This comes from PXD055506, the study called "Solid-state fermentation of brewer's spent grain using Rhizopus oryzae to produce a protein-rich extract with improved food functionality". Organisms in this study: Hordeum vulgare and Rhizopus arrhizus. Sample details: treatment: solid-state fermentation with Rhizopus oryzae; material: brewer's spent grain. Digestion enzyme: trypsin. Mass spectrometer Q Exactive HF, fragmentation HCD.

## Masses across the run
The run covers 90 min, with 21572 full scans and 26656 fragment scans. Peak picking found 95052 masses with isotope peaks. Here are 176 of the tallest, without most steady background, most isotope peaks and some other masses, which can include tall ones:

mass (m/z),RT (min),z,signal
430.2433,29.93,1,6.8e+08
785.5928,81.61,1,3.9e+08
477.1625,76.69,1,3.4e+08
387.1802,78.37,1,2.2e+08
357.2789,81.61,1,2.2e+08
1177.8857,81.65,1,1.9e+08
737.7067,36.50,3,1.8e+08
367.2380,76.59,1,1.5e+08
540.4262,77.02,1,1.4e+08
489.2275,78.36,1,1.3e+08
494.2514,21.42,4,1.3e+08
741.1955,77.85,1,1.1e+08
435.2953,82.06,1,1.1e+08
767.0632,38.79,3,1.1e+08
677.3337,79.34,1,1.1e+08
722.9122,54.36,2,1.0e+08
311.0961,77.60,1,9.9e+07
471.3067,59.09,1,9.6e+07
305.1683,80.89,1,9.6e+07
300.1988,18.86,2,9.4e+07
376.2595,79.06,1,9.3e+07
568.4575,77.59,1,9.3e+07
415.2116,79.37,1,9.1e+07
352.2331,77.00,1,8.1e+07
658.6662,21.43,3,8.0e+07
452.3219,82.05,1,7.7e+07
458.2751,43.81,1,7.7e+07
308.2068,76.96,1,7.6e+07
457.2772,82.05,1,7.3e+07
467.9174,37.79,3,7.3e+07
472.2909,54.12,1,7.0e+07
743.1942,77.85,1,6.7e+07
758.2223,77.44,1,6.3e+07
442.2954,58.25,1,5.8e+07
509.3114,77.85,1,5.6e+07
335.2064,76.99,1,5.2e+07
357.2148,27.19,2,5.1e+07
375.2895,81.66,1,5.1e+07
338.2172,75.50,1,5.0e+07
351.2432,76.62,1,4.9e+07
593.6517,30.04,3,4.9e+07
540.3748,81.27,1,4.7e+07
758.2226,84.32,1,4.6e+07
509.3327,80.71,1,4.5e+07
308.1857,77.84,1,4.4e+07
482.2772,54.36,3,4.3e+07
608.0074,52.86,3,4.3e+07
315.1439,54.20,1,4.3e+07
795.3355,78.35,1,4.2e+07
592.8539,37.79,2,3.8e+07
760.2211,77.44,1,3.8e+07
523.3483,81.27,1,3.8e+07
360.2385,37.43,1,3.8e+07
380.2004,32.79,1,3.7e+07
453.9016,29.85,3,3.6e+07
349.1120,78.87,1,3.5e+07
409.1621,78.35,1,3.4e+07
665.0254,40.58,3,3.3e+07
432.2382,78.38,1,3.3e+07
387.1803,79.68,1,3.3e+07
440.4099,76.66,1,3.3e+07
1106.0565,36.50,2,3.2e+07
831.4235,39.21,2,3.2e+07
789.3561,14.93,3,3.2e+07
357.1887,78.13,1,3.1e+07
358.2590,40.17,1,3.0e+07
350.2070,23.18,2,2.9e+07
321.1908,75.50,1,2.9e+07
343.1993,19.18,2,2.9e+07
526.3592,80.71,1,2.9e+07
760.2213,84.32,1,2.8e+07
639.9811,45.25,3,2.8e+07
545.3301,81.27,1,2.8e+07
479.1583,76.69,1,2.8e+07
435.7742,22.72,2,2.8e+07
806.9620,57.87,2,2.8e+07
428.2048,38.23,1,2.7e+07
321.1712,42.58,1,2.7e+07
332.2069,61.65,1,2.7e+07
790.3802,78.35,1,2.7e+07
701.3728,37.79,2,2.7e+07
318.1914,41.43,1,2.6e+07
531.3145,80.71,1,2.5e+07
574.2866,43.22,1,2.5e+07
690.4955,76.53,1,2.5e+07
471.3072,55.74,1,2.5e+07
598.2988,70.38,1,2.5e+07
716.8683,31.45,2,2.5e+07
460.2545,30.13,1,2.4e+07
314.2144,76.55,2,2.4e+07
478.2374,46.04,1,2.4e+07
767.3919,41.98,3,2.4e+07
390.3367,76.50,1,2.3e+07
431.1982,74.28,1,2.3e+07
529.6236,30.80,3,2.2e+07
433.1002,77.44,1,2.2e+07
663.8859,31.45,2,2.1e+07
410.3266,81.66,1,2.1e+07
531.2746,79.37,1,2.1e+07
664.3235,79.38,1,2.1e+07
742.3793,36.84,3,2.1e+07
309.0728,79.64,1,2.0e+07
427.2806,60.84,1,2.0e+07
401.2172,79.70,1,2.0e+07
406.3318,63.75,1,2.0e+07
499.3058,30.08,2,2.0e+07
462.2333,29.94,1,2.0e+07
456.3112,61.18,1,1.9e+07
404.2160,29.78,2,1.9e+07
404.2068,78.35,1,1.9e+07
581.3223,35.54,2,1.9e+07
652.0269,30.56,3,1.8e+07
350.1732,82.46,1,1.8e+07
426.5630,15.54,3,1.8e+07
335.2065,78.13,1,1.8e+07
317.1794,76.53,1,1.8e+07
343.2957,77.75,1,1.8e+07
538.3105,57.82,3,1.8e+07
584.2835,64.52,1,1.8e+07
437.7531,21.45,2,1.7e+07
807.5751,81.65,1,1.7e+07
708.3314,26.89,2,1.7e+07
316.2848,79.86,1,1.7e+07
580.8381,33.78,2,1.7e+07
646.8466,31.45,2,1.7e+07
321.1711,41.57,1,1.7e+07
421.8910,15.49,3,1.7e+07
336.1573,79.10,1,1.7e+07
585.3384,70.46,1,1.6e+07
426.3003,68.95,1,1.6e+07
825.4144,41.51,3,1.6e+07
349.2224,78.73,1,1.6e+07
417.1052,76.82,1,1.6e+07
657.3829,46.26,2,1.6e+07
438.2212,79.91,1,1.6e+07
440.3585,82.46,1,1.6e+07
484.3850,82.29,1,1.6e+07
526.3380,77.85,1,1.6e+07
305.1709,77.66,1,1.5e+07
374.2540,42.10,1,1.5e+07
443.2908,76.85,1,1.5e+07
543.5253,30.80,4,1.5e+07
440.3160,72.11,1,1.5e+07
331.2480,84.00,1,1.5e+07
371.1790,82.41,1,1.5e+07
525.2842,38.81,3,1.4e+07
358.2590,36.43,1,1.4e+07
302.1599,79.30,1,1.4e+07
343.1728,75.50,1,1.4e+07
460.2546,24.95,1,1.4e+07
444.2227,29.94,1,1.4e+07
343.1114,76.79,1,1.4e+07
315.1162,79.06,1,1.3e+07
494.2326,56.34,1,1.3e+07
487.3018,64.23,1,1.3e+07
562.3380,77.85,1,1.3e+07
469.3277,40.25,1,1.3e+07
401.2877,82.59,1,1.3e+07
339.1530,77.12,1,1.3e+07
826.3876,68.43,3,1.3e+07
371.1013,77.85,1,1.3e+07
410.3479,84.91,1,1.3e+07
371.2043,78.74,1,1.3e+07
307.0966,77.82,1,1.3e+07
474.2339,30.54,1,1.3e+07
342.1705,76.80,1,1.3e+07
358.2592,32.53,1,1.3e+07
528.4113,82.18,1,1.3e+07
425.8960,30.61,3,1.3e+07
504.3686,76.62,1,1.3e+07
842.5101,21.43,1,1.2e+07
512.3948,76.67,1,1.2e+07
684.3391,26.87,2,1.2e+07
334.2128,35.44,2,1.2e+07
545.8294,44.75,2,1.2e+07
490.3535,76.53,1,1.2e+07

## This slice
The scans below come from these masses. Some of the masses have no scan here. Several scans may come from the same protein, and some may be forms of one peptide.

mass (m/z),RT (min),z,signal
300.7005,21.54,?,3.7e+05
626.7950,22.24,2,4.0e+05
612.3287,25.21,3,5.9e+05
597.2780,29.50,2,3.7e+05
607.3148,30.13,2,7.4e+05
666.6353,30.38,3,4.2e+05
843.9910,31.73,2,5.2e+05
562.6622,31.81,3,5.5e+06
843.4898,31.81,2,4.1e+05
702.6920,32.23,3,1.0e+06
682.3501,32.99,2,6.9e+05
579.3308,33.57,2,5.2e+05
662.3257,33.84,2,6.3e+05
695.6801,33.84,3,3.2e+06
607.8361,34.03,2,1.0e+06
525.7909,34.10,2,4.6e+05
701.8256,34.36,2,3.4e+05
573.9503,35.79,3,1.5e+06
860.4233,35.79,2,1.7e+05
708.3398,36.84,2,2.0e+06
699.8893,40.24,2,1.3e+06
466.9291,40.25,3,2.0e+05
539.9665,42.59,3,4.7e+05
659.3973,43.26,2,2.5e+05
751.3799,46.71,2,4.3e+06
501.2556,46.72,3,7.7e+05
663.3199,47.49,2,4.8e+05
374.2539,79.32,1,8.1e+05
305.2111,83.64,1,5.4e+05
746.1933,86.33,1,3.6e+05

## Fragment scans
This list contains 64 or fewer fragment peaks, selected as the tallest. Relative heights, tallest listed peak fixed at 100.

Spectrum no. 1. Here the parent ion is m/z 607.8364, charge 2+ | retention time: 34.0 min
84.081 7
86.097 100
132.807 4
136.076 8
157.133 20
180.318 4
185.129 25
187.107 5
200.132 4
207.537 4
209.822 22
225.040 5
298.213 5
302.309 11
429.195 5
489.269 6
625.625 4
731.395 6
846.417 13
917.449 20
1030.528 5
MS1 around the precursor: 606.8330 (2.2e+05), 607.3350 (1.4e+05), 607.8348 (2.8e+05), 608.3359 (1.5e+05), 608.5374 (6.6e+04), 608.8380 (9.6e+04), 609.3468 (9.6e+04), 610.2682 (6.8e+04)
Interpreted peaks: y4 at 489.269 | y6 +EI at 731.395 | y7 +D at 846.417 | y8 +A at 917.449 | y9 +I at 1030.528 | b2 +LA at 185.129 | b3 +I at 298.213 | a2 at 157.133 | IADE internal at 429.195 | K-NH3 immonium at 84.081 | L/I immonium at 86.097
Peptide call: LAIADEIDQVK
Match confidence: almost certain
Protein: V-type proton ATPase subunit (G6F64_002104, A0A9P6XH63)

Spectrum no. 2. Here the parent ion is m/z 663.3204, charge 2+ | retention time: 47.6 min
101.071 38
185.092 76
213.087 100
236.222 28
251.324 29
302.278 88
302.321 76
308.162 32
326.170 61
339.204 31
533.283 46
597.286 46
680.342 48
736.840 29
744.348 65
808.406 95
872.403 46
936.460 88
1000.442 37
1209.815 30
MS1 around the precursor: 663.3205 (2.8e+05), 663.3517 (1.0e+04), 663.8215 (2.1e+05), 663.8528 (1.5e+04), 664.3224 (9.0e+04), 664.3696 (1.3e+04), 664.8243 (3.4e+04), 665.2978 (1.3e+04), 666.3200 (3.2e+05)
Interpreted peaks: y5 at 597.286 | y6 +F at 744.348 | y7 +Q at 872.403 | b2 +DP at 213.087 | b3 +L at 326.170 | y5-CH4SO at 533.283 | y7-CH4SO at 808.406 | y8-CH4SO at 936.460 | b3-H2O at 308.162 | a2 at 185.092 | PLQ internal at 339.204 | Q immonium at 101.071
Peptide call: DPLQQFFAM[+15.9949]GR
Match confidence: almost certain
Protein: 5-methyltetrahydropteroyltriglutamate--homocysteine S-methyltransferase (G6F51_003186, A0A9P7CEN1)

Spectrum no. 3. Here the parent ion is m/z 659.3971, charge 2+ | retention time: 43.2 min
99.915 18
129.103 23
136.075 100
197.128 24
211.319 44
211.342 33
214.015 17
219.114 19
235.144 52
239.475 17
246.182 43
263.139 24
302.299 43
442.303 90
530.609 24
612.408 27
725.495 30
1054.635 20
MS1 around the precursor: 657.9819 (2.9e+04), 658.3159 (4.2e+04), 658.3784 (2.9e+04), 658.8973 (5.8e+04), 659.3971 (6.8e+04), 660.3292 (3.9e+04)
Interpreted peaks: y2 +VK at 246.182 | y4 +PV at 442.303 | y6 +AV at 612.408 | y7 +L at 725.495 | b2 +VY at 263.139 | y1-H2O at 129.103 | a2 at 235.144 | VP internal at 197.128 | Y immonium at 136.075
Peptide call: VYTDLLAVPVVK at M+1
Match confidence: highly likely
Protein: proline--tRNA ligase (G6F51_009677, A0A9P7C7E1)

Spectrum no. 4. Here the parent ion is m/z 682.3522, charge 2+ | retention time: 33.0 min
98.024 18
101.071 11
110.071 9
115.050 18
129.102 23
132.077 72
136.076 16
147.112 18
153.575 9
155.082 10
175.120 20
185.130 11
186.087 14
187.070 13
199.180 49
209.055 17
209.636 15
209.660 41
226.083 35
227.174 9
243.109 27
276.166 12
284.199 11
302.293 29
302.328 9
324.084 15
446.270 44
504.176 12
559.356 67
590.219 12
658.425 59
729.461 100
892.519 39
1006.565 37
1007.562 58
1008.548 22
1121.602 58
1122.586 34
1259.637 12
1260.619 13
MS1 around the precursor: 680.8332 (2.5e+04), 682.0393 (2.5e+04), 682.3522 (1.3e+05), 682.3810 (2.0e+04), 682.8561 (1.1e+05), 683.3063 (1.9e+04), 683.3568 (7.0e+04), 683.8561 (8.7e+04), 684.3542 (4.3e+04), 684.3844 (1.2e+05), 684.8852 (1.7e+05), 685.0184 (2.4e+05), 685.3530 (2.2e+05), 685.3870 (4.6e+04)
Interpreted peaks: y1 +R at 175.120 | y2 +T at 276.166 | y4 +GL at 446.270 | y5 +L at 559.356 | y6 +V at 658.425 | y7 +A at 729.461 | y8 +Y at 892.519 | y9 +N at 1006.565 | y10 +D at 1121.602 | b2 +NQ at 243.109 | b2-NH3 at 226.083 | AVL internal at 284.199 | Q immonium at 101.071 | Y immonium at 136.076
Peptide call: NQDNYAVLGLTR
Match confidence: almost certain
Protein: J domain-containing protein (G6F64_007192, A0A9P6X798)

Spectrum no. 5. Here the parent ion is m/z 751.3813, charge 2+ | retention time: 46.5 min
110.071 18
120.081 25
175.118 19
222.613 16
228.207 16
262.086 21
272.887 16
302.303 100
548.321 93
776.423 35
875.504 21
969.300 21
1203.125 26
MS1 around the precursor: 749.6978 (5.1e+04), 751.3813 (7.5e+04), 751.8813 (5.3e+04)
Interpreted peaks: y1 +R at 175.118 | y4 +PIY at 548.321 | y6 +LD at 776.423 | y7 +V at 875.504 | NM[+15.9949] internal at 262.086 | F immonium at 120.081
Peptide call: AFNM[+15.9949]FVLDPIYR
Match confidence: highly likely
Protein: Elongation factor 2 (G6F64_013654, A0A9P7BJQ2)

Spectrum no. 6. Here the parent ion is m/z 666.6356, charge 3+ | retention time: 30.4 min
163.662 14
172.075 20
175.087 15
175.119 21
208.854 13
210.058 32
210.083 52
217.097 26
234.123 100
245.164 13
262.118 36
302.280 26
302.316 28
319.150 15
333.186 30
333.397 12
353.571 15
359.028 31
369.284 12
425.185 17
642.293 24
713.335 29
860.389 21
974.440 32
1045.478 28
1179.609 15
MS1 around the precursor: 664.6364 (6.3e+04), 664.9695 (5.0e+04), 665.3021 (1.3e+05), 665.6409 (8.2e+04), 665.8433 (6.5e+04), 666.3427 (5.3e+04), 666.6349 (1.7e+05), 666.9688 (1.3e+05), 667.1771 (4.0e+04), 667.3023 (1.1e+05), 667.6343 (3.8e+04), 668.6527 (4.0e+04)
Interpreted peaks: y1 +R at 175.119 | y3 +AS at 333.186 | y6 +GHD at 642.293 | y7 +A at 713.335 | y8 +F at 860.389 | y9 +N at 974.440 | y10 +A at 1045.478 | b2 +NF at 262.118 | b3 +Y at 425.185 | a2 at 234.123
Peptide call: NFYGPGGPYANFAGHDASR
Match confidence: almost certain
Protein: F-box domain-containing protein (G6F51_003406, A0A9P6YHQ6)

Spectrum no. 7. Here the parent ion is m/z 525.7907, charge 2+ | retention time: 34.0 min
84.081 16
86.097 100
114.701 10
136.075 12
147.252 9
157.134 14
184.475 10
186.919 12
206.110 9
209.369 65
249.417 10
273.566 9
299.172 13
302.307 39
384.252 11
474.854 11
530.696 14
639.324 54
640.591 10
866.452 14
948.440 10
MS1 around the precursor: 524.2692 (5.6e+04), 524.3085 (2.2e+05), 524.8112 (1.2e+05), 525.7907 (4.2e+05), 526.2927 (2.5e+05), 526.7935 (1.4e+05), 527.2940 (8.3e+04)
Interpreted peaks: y5 at 639.324 | y8 +GGI at 866.452 | b4 at 299.172 | a2 at 157.134 | L/I immonium at 86.097 | Y immonium at 136.075
Peptide call: LAGGIPFYGR
Match confidence: highly likely
Protein: GH18 domain-containing protein (G6F64_008382, A0A9P6X5J3)

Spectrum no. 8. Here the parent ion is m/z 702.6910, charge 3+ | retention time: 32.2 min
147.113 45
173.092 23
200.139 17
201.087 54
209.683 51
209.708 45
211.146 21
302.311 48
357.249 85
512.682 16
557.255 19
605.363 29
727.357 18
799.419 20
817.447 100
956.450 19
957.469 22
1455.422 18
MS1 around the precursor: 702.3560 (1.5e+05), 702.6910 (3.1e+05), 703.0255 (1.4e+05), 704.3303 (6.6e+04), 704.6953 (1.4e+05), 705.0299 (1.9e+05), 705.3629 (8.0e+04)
Interpreted peaks: y1 +K at 147.113 | y3 +PL at 357.249 | y5 +FT at 605.363 | y7 +PD at 817.447 | b2 +AE at 201.087 | b7 at 727.357 | b9 +TQ at 956.450 | a2 at 173.092 | AK internal at 200.139 | PETTQ internal at 557.255
Peptide call: AEAKPETTQFNAPDFTPLK at M+1
Match confidence: highly likely
Protein: NADH-cytochrome b5 reductase (G6F64_009224, A0A9P6X3L7)

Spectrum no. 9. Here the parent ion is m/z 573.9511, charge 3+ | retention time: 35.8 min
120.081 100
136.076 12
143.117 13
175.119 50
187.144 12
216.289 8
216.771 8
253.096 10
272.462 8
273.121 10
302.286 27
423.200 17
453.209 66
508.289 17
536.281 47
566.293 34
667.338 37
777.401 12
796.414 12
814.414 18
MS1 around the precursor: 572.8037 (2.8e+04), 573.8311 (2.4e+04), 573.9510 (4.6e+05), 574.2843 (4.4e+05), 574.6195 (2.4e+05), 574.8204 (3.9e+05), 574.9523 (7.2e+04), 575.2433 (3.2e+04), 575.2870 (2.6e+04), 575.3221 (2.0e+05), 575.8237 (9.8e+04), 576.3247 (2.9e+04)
Interpreted peaks: y1 +R at 175.119 | y3 +YD at 453.209 | y4 +L at 566.293 | y5 +T at 667.338 | y6 +F at 814.414 | b4 at 423.200 | b5 +I at 536.281 | b8 +PSG at 777.401 | y2-NH3 at 273.121 | y6-H2O at 796.414 | a2 at 143.117 | a5 at 508.289 | F immonium at 120.081 | Y immonium at 136.076
Peptide call: GLDHIPSGEFTLYDR
Match confidence: almost certain
Protein: 5-methyltetrahydropteroyltriglutamate--homocysteine S-methyltransferase (G6F51_003186, A0A9P7CEN1)

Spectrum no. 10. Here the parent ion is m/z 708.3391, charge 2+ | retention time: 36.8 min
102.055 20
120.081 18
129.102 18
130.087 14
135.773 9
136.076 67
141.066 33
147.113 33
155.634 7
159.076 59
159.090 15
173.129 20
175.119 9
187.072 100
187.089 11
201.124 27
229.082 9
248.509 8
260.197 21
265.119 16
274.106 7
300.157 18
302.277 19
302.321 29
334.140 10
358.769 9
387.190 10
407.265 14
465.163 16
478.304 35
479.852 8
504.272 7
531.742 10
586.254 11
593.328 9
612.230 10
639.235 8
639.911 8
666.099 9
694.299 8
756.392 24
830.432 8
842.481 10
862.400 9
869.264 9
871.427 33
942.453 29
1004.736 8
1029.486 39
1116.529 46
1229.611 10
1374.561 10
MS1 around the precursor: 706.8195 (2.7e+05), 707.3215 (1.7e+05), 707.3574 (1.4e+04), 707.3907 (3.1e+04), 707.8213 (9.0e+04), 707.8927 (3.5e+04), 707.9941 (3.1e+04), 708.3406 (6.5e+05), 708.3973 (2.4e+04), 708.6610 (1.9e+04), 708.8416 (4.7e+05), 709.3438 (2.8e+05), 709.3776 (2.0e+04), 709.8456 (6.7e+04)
Interpreted peaks: y1 +K at 147.113 | y2 +I at 260.197 | y3 +F at 407.265 | y4 +A at 478.304 | y5 +D at 593.328 | y6 +Y at 756.392 | y7 +D at 871.427 | y8 +A at 942.453 | y9 +S at 1029.486 | y10 +S at 1116.529 | y11 +L at 1229.611 | b2 +GE at 187.072 | b3 +L at 300.157 | b4 +S at 387.190 | y1-H2O at 129.102 | y1-NH3 at 130.087 | a2 at 159.076 | LS-CO internal at 173.129 | LS internal at 201.124 | SAD internal at 274.106 | DAF internal at 334.140 | ADYD internal at 465.163 | E immonium at 102.055 | F immonium at 120.081 | Y immonium at 136.076
Peptide call: GELSSADYDAFIK
Match confidence: almost certain
Protein: 5-methyltetrahydropteroyltriglutamate--homocysteine S-methyltransferase (G6F51_003186, A0A9P7CEN1)

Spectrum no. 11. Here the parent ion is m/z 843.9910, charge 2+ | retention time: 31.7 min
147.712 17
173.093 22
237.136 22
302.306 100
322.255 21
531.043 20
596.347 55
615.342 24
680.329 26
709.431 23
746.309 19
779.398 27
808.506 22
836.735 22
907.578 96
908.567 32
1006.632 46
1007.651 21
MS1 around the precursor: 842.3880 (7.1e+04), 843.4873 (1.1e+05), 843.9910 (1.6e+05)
Interpreted peaks: y6 at 596.347 | y7 +I at 709.431 | y8 +V at 808.506 | y9 +V at 907.578 | y10 +V at 1006.632 | b2 +TA at 173.093 | b7 at 680.329 | b8 +V at 779.398
Peptide call: TALEGAHVVVIPAGVPR at M+1
Match confidence: highly likely
Protein: Malate dehydrogenase (G6F51_004637, A0A9P6YF10)

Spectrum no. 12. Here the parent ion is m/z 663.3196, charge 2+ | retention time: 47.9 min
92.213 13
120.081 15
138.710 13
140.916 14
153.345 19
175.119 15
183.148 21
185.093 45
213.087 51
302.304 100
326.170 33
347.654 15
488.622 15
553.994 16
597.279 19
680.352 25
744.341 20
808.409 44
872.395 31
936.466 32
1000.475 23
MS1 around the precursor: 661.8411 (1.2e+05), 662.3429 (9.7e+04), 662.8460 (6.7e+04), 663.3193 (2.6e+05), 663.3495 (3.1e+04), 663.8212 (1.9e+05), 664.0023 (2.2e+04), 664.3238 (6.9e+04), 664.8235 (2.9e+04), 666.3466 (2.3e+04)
The same precursor as scan 2 and at about the same time. The peaks in common include that scan's b2, b3, y5, y6 and y7.
Interpreted peaks: y1 +R at 175.119 | y5 at 597.279 | y6 +F at 744.341 | y7 +Q at 872.395 | y8 +Q at 1000.475 | b2 +DP at 213.087 | b3 +L at 326.170 | y6-CH4SO at 680.352 | y7-CH4SO at 808.409 | y8-CH4SO at 936.466 | a2 at 185.093 | F immonium at 120.081
Peptide call: DPLQQFFAM[+15.9949]GR
Match confidence: almost certain
Protein: 5-methyltetrahydropteroyltriglutamate--homocysteine S-methyltransferase (G6F51_003186, A0A9P7CEN1)

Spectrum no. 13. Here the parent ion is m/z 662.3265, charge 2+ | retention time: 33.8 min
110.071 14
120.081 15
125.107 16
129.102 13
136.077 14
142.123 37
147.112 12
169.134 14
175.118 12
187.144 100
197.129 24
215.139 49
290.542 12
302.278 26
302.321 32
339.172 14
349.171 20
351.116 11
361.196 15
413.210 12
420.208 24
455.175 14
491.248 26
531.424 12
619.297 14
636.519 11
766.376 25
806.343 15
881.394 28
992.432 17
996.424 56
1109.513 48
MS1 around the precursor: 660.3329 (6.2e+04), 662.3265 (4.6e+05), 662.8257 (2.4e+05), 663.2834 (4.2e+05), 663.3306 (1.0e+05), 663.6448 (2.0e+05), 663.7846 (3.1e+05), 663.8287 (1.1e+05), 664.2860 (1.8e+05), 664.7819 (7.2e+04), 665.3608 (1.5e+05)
Interpreted peaks: y1 +K at 147.112 | y3 +SD at 349.171 | y4 +A at 420.208 | y5 +A at 491.248 | y6 +Q at 619.297 | y7 +F at 766.376 | y8 +D at 881.394 | y9 +D at 996.424 | y10 +L at 1109.513 | b2 +LT at 215.139 | y1-H2O at 129.102 | b2-H2O at 197.129 | a2 at 187.144 | F immonium at 120.081
Peptide call: LTLDDFQAASDK
Match confidence: almost certain
Protein: dihydroxy-acid dehydratase (G6F64_007960, A0A9P6X653)

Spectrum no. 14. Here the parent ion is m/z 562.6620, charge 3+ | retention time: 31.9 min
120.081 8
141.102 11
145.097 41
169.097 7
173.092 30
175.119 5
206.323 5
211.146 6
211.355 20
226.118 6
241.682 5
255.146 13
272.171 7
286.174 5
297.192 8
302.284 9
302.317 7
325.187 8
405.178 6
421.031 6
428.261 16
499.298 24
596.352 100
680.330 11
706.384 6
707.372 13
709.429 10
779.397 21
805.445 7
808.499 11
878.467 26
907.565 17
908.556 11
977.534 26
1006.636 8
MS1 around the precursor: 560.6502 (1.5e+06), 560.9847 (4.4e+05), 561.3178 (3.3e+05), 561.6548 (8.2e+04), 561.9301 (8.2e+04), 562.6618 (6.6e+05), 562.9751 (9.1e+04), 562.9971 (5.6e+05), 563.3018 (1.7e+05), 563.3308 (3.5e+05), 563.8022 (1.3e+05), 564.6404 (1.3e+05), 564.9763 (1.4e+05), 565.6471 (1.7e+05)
Interpreted peaks: y1 +R at 175.119 | y2 +P at 272.171 | y4 +GV at 428.261 | y5 +A at 499.298 | y6 +P at 596.352 | y7 +I at 709.429 | y8 +V at 808.499 | y9 +V at 907.565 | y10 +V at 1006.636 | b2 +TA at 173.092 | b3 +L at 286.174 | b7 at 680.330 | b8 +V at 779.397 | b9 +V at 878.467 | b10 +V at 977.534 | y2-NH3 at 255.146 | a2 at 145.097 | PA-CO internal at 141.102 | PA internal at 169.097 | PAG internal at 226.118 | PAGV internal at 325.187
Peptide call: TALEGAHVVVIPAGVPR
Match confidence: almost certain
Protein: Malate dehydrogenase (G6F51_004637, A0A9P6YF10)

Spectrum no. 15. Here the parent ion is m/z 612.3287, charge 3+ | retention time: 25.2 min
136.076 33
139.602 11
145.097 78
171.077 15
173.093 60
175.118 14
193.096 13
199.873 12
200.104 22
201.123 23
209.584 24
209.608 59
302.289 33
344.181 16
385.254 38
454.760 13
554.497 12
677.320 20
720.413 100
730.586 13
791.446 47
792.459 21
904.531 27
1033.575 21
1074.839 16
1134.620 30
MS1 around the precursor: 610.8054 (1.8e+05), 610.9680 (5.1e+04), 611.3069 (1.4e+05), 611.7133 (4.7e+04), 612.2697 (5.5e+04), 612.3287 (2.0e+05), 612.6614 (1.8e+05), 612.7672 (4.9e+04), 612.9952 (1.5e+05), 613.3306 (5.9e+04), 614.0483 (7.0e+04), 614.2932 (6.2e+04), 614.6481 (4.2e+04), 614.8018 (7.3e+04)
Interpreted peaks: y1 +R at 175.118 | y3 +PI at 385.254 | y6 +PTH at 720.413 | y7 +A at 791.446 | y8 +L at 904.531 | y9 +E at 1033.575 | y10 +T at 1134.620 | b2 +TA at 173.093 | a2 at 145.097 | AQ internal at 200.104 | TEL internal at 344.181
Peptide call: TATDIAQTELAPTHPIR
Match confidence: almost certain
Protein: 14-3-3 domain-containing protein (G6F64_005429, A0A9P6XAL5)

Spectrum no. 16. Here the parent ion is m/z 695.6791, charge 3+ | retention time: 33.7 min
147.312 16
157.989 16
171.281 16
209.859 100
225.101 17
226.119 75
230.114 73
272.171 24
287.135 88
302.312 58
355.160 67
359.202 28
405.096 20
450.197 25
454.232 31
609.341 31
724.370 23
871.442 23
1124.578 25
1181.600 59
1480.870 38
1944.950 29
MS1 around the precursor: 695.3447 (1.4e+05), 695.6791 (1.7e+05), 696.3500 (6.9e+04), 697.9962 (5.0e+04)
Interpreted peaks: y2 +PR at 272.171 | y3 +S at 359.202 | y5 +IH at 609.341 | y6 +D at 724.370 | y7 +F at 871.442 | y10 +PGV at 1124.578 | y11 +G at 1181.600 | b2 +TQ at 230.114 | b3 +G at 287.135 | b4 +Y at 450.197 | PQ internal at 226.119 | PQE internal at 355.160
Peptide call: TQGYPQEVGPGVFDIHSPR at M+1
Match confidence: almost certain
Protein: 5-methyltetrahydropteroyltriglutamate--homocysteine S-methyltransferase (G6F51_003186, A0A9P7CEN1)

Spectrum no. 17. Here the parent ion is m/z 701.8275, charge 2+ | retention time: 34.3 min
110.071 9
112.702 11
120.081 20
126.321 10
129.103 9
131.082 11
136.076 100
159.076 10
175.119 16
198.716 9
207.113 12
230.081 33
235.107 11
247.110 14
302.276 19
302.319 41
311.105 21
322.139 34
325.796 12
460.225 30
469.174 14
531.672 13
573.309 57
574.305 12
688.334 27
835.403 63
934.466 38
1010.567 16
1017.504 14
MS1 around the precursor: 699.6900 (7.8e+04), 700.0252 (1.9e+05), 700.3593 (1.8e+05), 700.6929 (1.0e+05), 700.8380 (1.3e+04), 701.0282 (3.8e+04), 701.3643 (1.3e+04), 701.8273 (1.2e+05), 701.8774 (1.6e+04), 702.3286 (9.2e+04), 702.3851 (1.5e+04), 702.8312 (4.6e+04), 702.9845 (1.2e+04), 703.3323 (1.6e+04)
Interpreted peaks: y1 +R at 175.119 | y4 +GNN at 460.225 | y5 +I at 573.309 | y6 +D at 688.334 | y7 +F at 835.403 | y8 +V at 934.466 | b2 +SA at 159.076 | b3 +Y at 322.139 | b4 +M[+15.9949] at 469.174 | y9-CH4SO at 1017.504 | a2 at 131.082 | AY-CO internal at 207.113 | AY internal at 235.107 | M[+15.9949]V internal at 247.110 | YM[+15.9949] internal at 311.105 | F immonium at 120.081 | Y immonium at 136.076
Peptide call: SAYM[+15.9949]VFDIGNNR
Match confidence: almost certain
Protein: rhizopuspepsin (G6F51_000559, A0A9P6YNX3)

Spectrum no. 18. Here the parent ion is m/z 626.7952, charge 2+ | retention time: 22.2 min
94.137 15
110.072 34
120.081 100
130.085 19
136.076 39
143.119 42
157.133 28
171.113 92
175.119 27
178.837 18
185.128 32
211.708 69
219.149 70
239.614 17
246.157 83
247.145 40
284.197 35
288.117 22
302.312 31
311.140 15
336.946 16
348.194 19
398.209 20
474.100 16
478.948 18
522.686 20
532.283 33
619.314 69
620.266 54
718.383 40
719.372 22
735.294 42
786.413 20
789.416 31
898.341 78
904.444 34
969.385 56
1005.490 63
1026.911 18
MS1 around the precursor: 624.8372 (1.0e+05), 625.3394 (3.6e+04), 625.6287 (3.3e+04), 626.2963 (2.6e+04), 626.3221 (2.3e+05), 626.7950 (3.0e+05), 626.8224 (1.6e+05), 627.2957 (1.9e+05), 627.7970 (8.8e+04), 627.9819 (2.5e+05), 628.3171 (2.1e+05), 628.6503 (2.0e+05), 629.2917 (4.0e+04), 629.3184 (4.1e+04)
Interpreted peaks: y1 +R at 175.119 | y2 +A at 246.157 | y6 at 620.266 | y7 +D at 735.294 | y9 +AY at 969.385 | b2 +VA at 171.113 | b3 +L at 284.197 | a2 at 143.119 | LAY internal at 348.194 | Y immonium at 136.076
Peptide call: VALAYDGSDDAR
Match confidence: almost certain
Protein: UspA domain-containing protein (G6F51_009945, A0A9P6Y2T6)

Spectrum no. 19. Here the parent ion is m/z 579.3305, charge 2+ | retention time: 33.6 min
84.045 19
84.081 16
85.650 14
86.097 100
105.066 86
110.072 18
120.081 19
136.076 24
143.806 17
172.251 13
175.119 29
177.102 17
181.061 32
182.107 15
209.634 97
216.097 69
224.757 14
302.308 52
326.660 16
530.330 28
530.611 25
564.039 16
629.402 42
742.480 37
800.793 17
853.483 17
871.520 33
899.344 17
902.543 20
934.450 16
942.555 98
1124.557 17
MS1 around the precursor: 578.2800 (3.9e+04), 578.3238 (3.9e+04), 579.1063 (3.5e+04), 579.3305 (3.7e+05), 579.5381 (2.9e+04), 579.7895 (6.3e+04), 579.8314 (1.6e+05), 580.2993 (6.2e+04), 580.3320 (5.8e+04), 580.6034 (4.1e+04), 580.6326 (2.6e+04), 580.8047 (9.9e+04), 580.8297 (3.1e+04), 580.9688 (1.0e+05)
Interpreted peaks: y1 +R at 175.119 | y4 +EII at 530.330 | y5 +V at 629.402 | y6 +L at 742.480 | y7 +E at 871.520 | y8 +A at 942.555 | b2 +SQ at 216.097 | E-H2O immonium at 84.045 | L/I immonium at 86.097
Peptide call: SQAELVEIIR
Match confidence: almost certain
Protein: a variant or close relative of S-adenosylmethionine synthase (G6F51_003707, A0A9P6YHN1)

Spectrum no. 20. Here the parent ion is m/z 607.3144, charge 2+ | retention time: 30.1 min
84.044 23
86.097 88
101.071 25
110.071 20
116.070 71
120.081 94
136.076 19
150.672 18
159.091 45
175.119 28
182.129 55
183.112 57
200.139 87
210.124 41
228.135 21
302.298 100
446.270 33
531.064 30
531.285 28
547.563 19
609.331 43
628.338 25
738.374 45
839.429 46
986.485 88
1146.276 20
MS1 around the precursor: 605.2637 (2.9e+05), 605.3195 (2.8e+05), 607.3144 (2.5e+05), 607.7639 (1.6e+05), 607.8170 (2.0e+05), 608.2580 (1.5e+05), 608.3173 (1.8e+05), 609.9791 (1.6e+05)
Interpreted peaks: y1 +R at 175.119 | y4 +SAL at 446.270 | y5 +Y at 609.331 | y6 +E at 738.374 | y7 +T at 839.429 | y8 +F at 986.485 | b2 +QV at 228.135 | b2-H2O at 210.124 | a1 at 101.071 | a2 at 200.139 | E-H2O immonium at 84.044 | L/I immonium at 86.097 | F immonium at 120.081 | Y immonium at 136.076
Peptide call: QVFTEYSALR
Match confidence: almost certain
Protein: 4-hydroxyphenylpyruvate dioxygenase (G6F64_001979, A0A9P6XH18)

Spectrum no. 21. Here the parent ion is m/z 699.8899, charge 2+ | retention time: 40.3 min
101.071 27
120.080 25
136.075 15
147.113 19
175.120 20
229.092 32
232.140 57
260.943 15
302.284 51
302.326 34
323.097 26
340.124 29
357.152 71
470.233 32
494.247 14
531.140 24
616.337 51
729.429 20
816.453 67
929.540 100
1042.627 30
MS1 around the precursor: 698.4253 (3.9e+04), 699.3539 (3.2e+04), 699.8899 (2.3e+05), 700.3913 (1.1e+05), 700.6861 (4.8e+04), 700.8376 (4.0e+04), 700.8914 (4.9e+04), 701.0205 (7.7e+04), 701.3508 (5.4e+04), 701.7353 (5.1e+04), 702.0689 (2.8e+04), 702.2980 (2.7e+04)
Interpreted peaks: y1 +R at 175.120 | y2 +G at 232.140 | y6 at 616.337 | y7 +L at 729.429 | y8 +S at 816.453 | y9 +L at 929.540 | y10 +I at 1042.627 | b2 +NN at 229.092 | b3 +Q at 357.152 | b4 +I at 470.233 | b3-NH3 at 340.124 | Q immonium at 101.071
Peptide call: NNQILSLGLVDGR
Match confidence: almost certain
Protein: 5-methyltetrahydropteroyltriglutamate--homocysteine S-methyltransferase (G6F51_003186, A0A9P7CEN1)

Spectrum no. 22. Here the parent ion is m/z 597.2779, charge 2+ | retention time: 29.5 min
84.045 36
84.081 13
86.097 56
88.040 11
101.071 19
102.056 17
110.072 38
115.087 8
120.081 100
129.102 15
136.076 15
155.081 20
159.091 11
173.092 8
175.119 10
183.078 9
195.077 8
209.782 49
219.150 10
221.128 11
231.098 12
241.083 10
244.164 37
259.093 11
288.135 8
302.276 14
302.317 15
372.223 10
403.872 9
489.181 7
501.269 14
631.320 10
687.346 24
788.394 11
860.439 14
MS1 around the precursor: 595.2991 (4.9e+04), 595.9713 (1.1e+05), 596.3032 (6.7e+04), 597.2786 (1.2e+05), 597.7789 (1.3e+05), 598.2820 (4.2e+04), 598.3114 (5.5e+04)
Interpreted peaks: y2 +PK at 244.164 | y3 +Q at 372.223 | y4 +E at 501.269 | y5 +W at 687.346 | y6 +T at 788.394 | b2 +EE at 259.093 | y1-H2O at 129.102 | b2-H2O at 241.083 | a1 at 102.056 | a2 at 231.098 | E-H2O immonium at 84.045 | K-NH3 immonium at 84.081 | Q immonium at 101.071 | F immonium at 120.081 | W immonium at 159.091
Peptide call: EEFTWEQPK
Match confidence: almost certain
Protein: S-adenosylmethionine synthase (G6F51_003707, A0A9P6YHN1)

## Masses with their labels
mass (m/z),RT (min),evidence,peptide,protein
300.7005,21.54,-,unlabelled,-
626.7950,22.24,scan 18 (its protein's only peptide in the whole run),VALAYDGSDDAR,UspA domain-containing protein (A0A9P6Y2T6) (rests on one peptide)
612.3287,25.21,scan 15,TATDIAQTELAPTHPIR,14-3-3 domain-containing protein (A0A9P6XAL5)
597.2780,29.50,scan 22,EEFTWEQPK,S-adenosylmethionine synthase (A0A9P6YHN1)
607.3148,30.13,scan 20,QVFTEYSALR,4-hydroxyphenylpyruvate dioxygenase (A0A9P6XH18)
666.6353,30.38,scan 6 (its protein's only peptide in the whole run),NFYGPGGPYANFAGHDASR,F-box domain-containing protein (A0A9P6YHQ6) (rests on one peptide)
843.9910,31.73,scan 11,TALEGAHVVVIPAGVPR at M+1,Malate dehydrogenase (A0A9P6YF10)
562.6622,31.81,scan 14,TALEGAHVVVIPAGVPR,Malate dehydrogenase (A0A9P6YF10)
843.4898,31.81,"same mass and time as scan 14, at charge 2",TALEGAHVVVIPAGVPR,Malate dehydrogenase (A0A9P6YF10)
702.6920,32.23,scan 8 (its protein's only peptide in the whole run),AEAKPETTQFNAPDFTPLK at M+1,NADH-cytochrome b5 reductase (A0A9P6X3L7) (rests on one peptide)
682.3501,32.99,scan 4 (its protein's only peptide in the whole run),NQDNYAVLGLTR,J domain-containing protein (A0A9P6X798) (rests on one peptide)
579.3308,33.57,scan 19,SQAELVEIIR,a variant or close relative of S-adenosylmethionine synthase (A0A9P6YHN1)
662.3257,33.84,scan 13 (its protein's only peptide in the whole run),LTLDDFQAASDK,dihydroxy-acid dehydratase (A0A9P6X653) (rests on one peptide)
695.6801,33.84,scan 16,TQGYPQEVGPGVFDIHSPR at M+1,5-methyltetrahydropteroyltriglutamate--homocysteine S-methyltransferase (A0A9P7CEN1)
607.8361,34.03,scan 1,LAIADEIDQVK,V-type proton ATPase subunit (A0A9P6XH63)
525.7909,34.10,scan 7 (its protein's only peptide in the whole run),LAGGIPFYGR,GH18 domain-containing protein (A0A9P6X5J3) (rests on one peptide)
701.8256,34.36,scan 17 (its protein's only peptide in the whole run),SAYM[+15.9949]VFDIGNNR,rhizopuspepsin (A0A9P6YNX3) (rests on one peptide)
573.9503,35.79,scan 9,GLDHIPSGEFTLYDR,5-methyltetrahydropteroyltriglutamate--homocysteine S-methyltransferase (A0A9P7CEN1)
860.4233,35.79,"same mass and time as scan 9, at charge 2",GLDHIPSGEFTLYDR,5-methyltetrahydropteroyltriglutamate--homocysteine S-methyltransferase (A0A9P7CEN1)
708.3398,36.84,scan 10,GELSSADYDAFIK,5-methyltetrahydropteroyltriglutamate--homocysteine S-methyltransferase (A0A9P7CEN1)
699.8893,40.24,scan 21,NNQILSLGLVDGR,5-methyltetrahydropteroyltriglutamate--homocysteine S-methyltransferase (A0A9P7CEN1)
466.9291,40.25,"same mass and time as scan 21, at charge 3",NNQILSLGLVDGR,5-methyltetrahydropteroyltriglutamate--homocysteine S-methyltransferase (A0A9P7CEN1)
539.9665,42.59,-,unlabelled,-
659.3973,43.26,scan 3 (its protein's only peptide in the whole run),VYTDLLAVPVVK at M+1,proline--tRNA ligase (A0A9P7C7E1) (rests on one peptide)
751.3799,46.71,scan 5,AFNM[+15.9949]FVLDPIYR,Elongation factor 2 (A0A9P7BJQ2)
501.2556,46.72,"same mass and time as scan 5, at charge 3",AFNM[+15.9949]FVLDPIYR,Elongation factor 2 (A0A9P7BJQ2)
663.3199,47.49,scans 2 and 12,DPLQQFFAM[+15.9949]GR,5-methyltetrahydropteroyltriglutamate--homocysteine S-methyltransferase (A0A9P7CEN1)
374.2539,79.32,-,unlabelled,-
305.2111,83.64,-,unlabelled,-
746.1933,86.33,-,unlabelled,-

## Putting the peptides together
- Scans 2, 9, 10, 12, 16 and 21: 5 peptides of 5-methyltetrahydropteroyltriglutamate--homocysteine S-methyltransferase (G6F51_003186, A0A9P7CEN1). These scans cover residues 54-68, 88-98, 288-300, 465-477 and 694-712 of its 769 residues.
- Scans 19 and 22: 2 peptides of S-adenosylmethionine synthase (G6F51_003707, A0A9P6YHN1) or of its close relatives.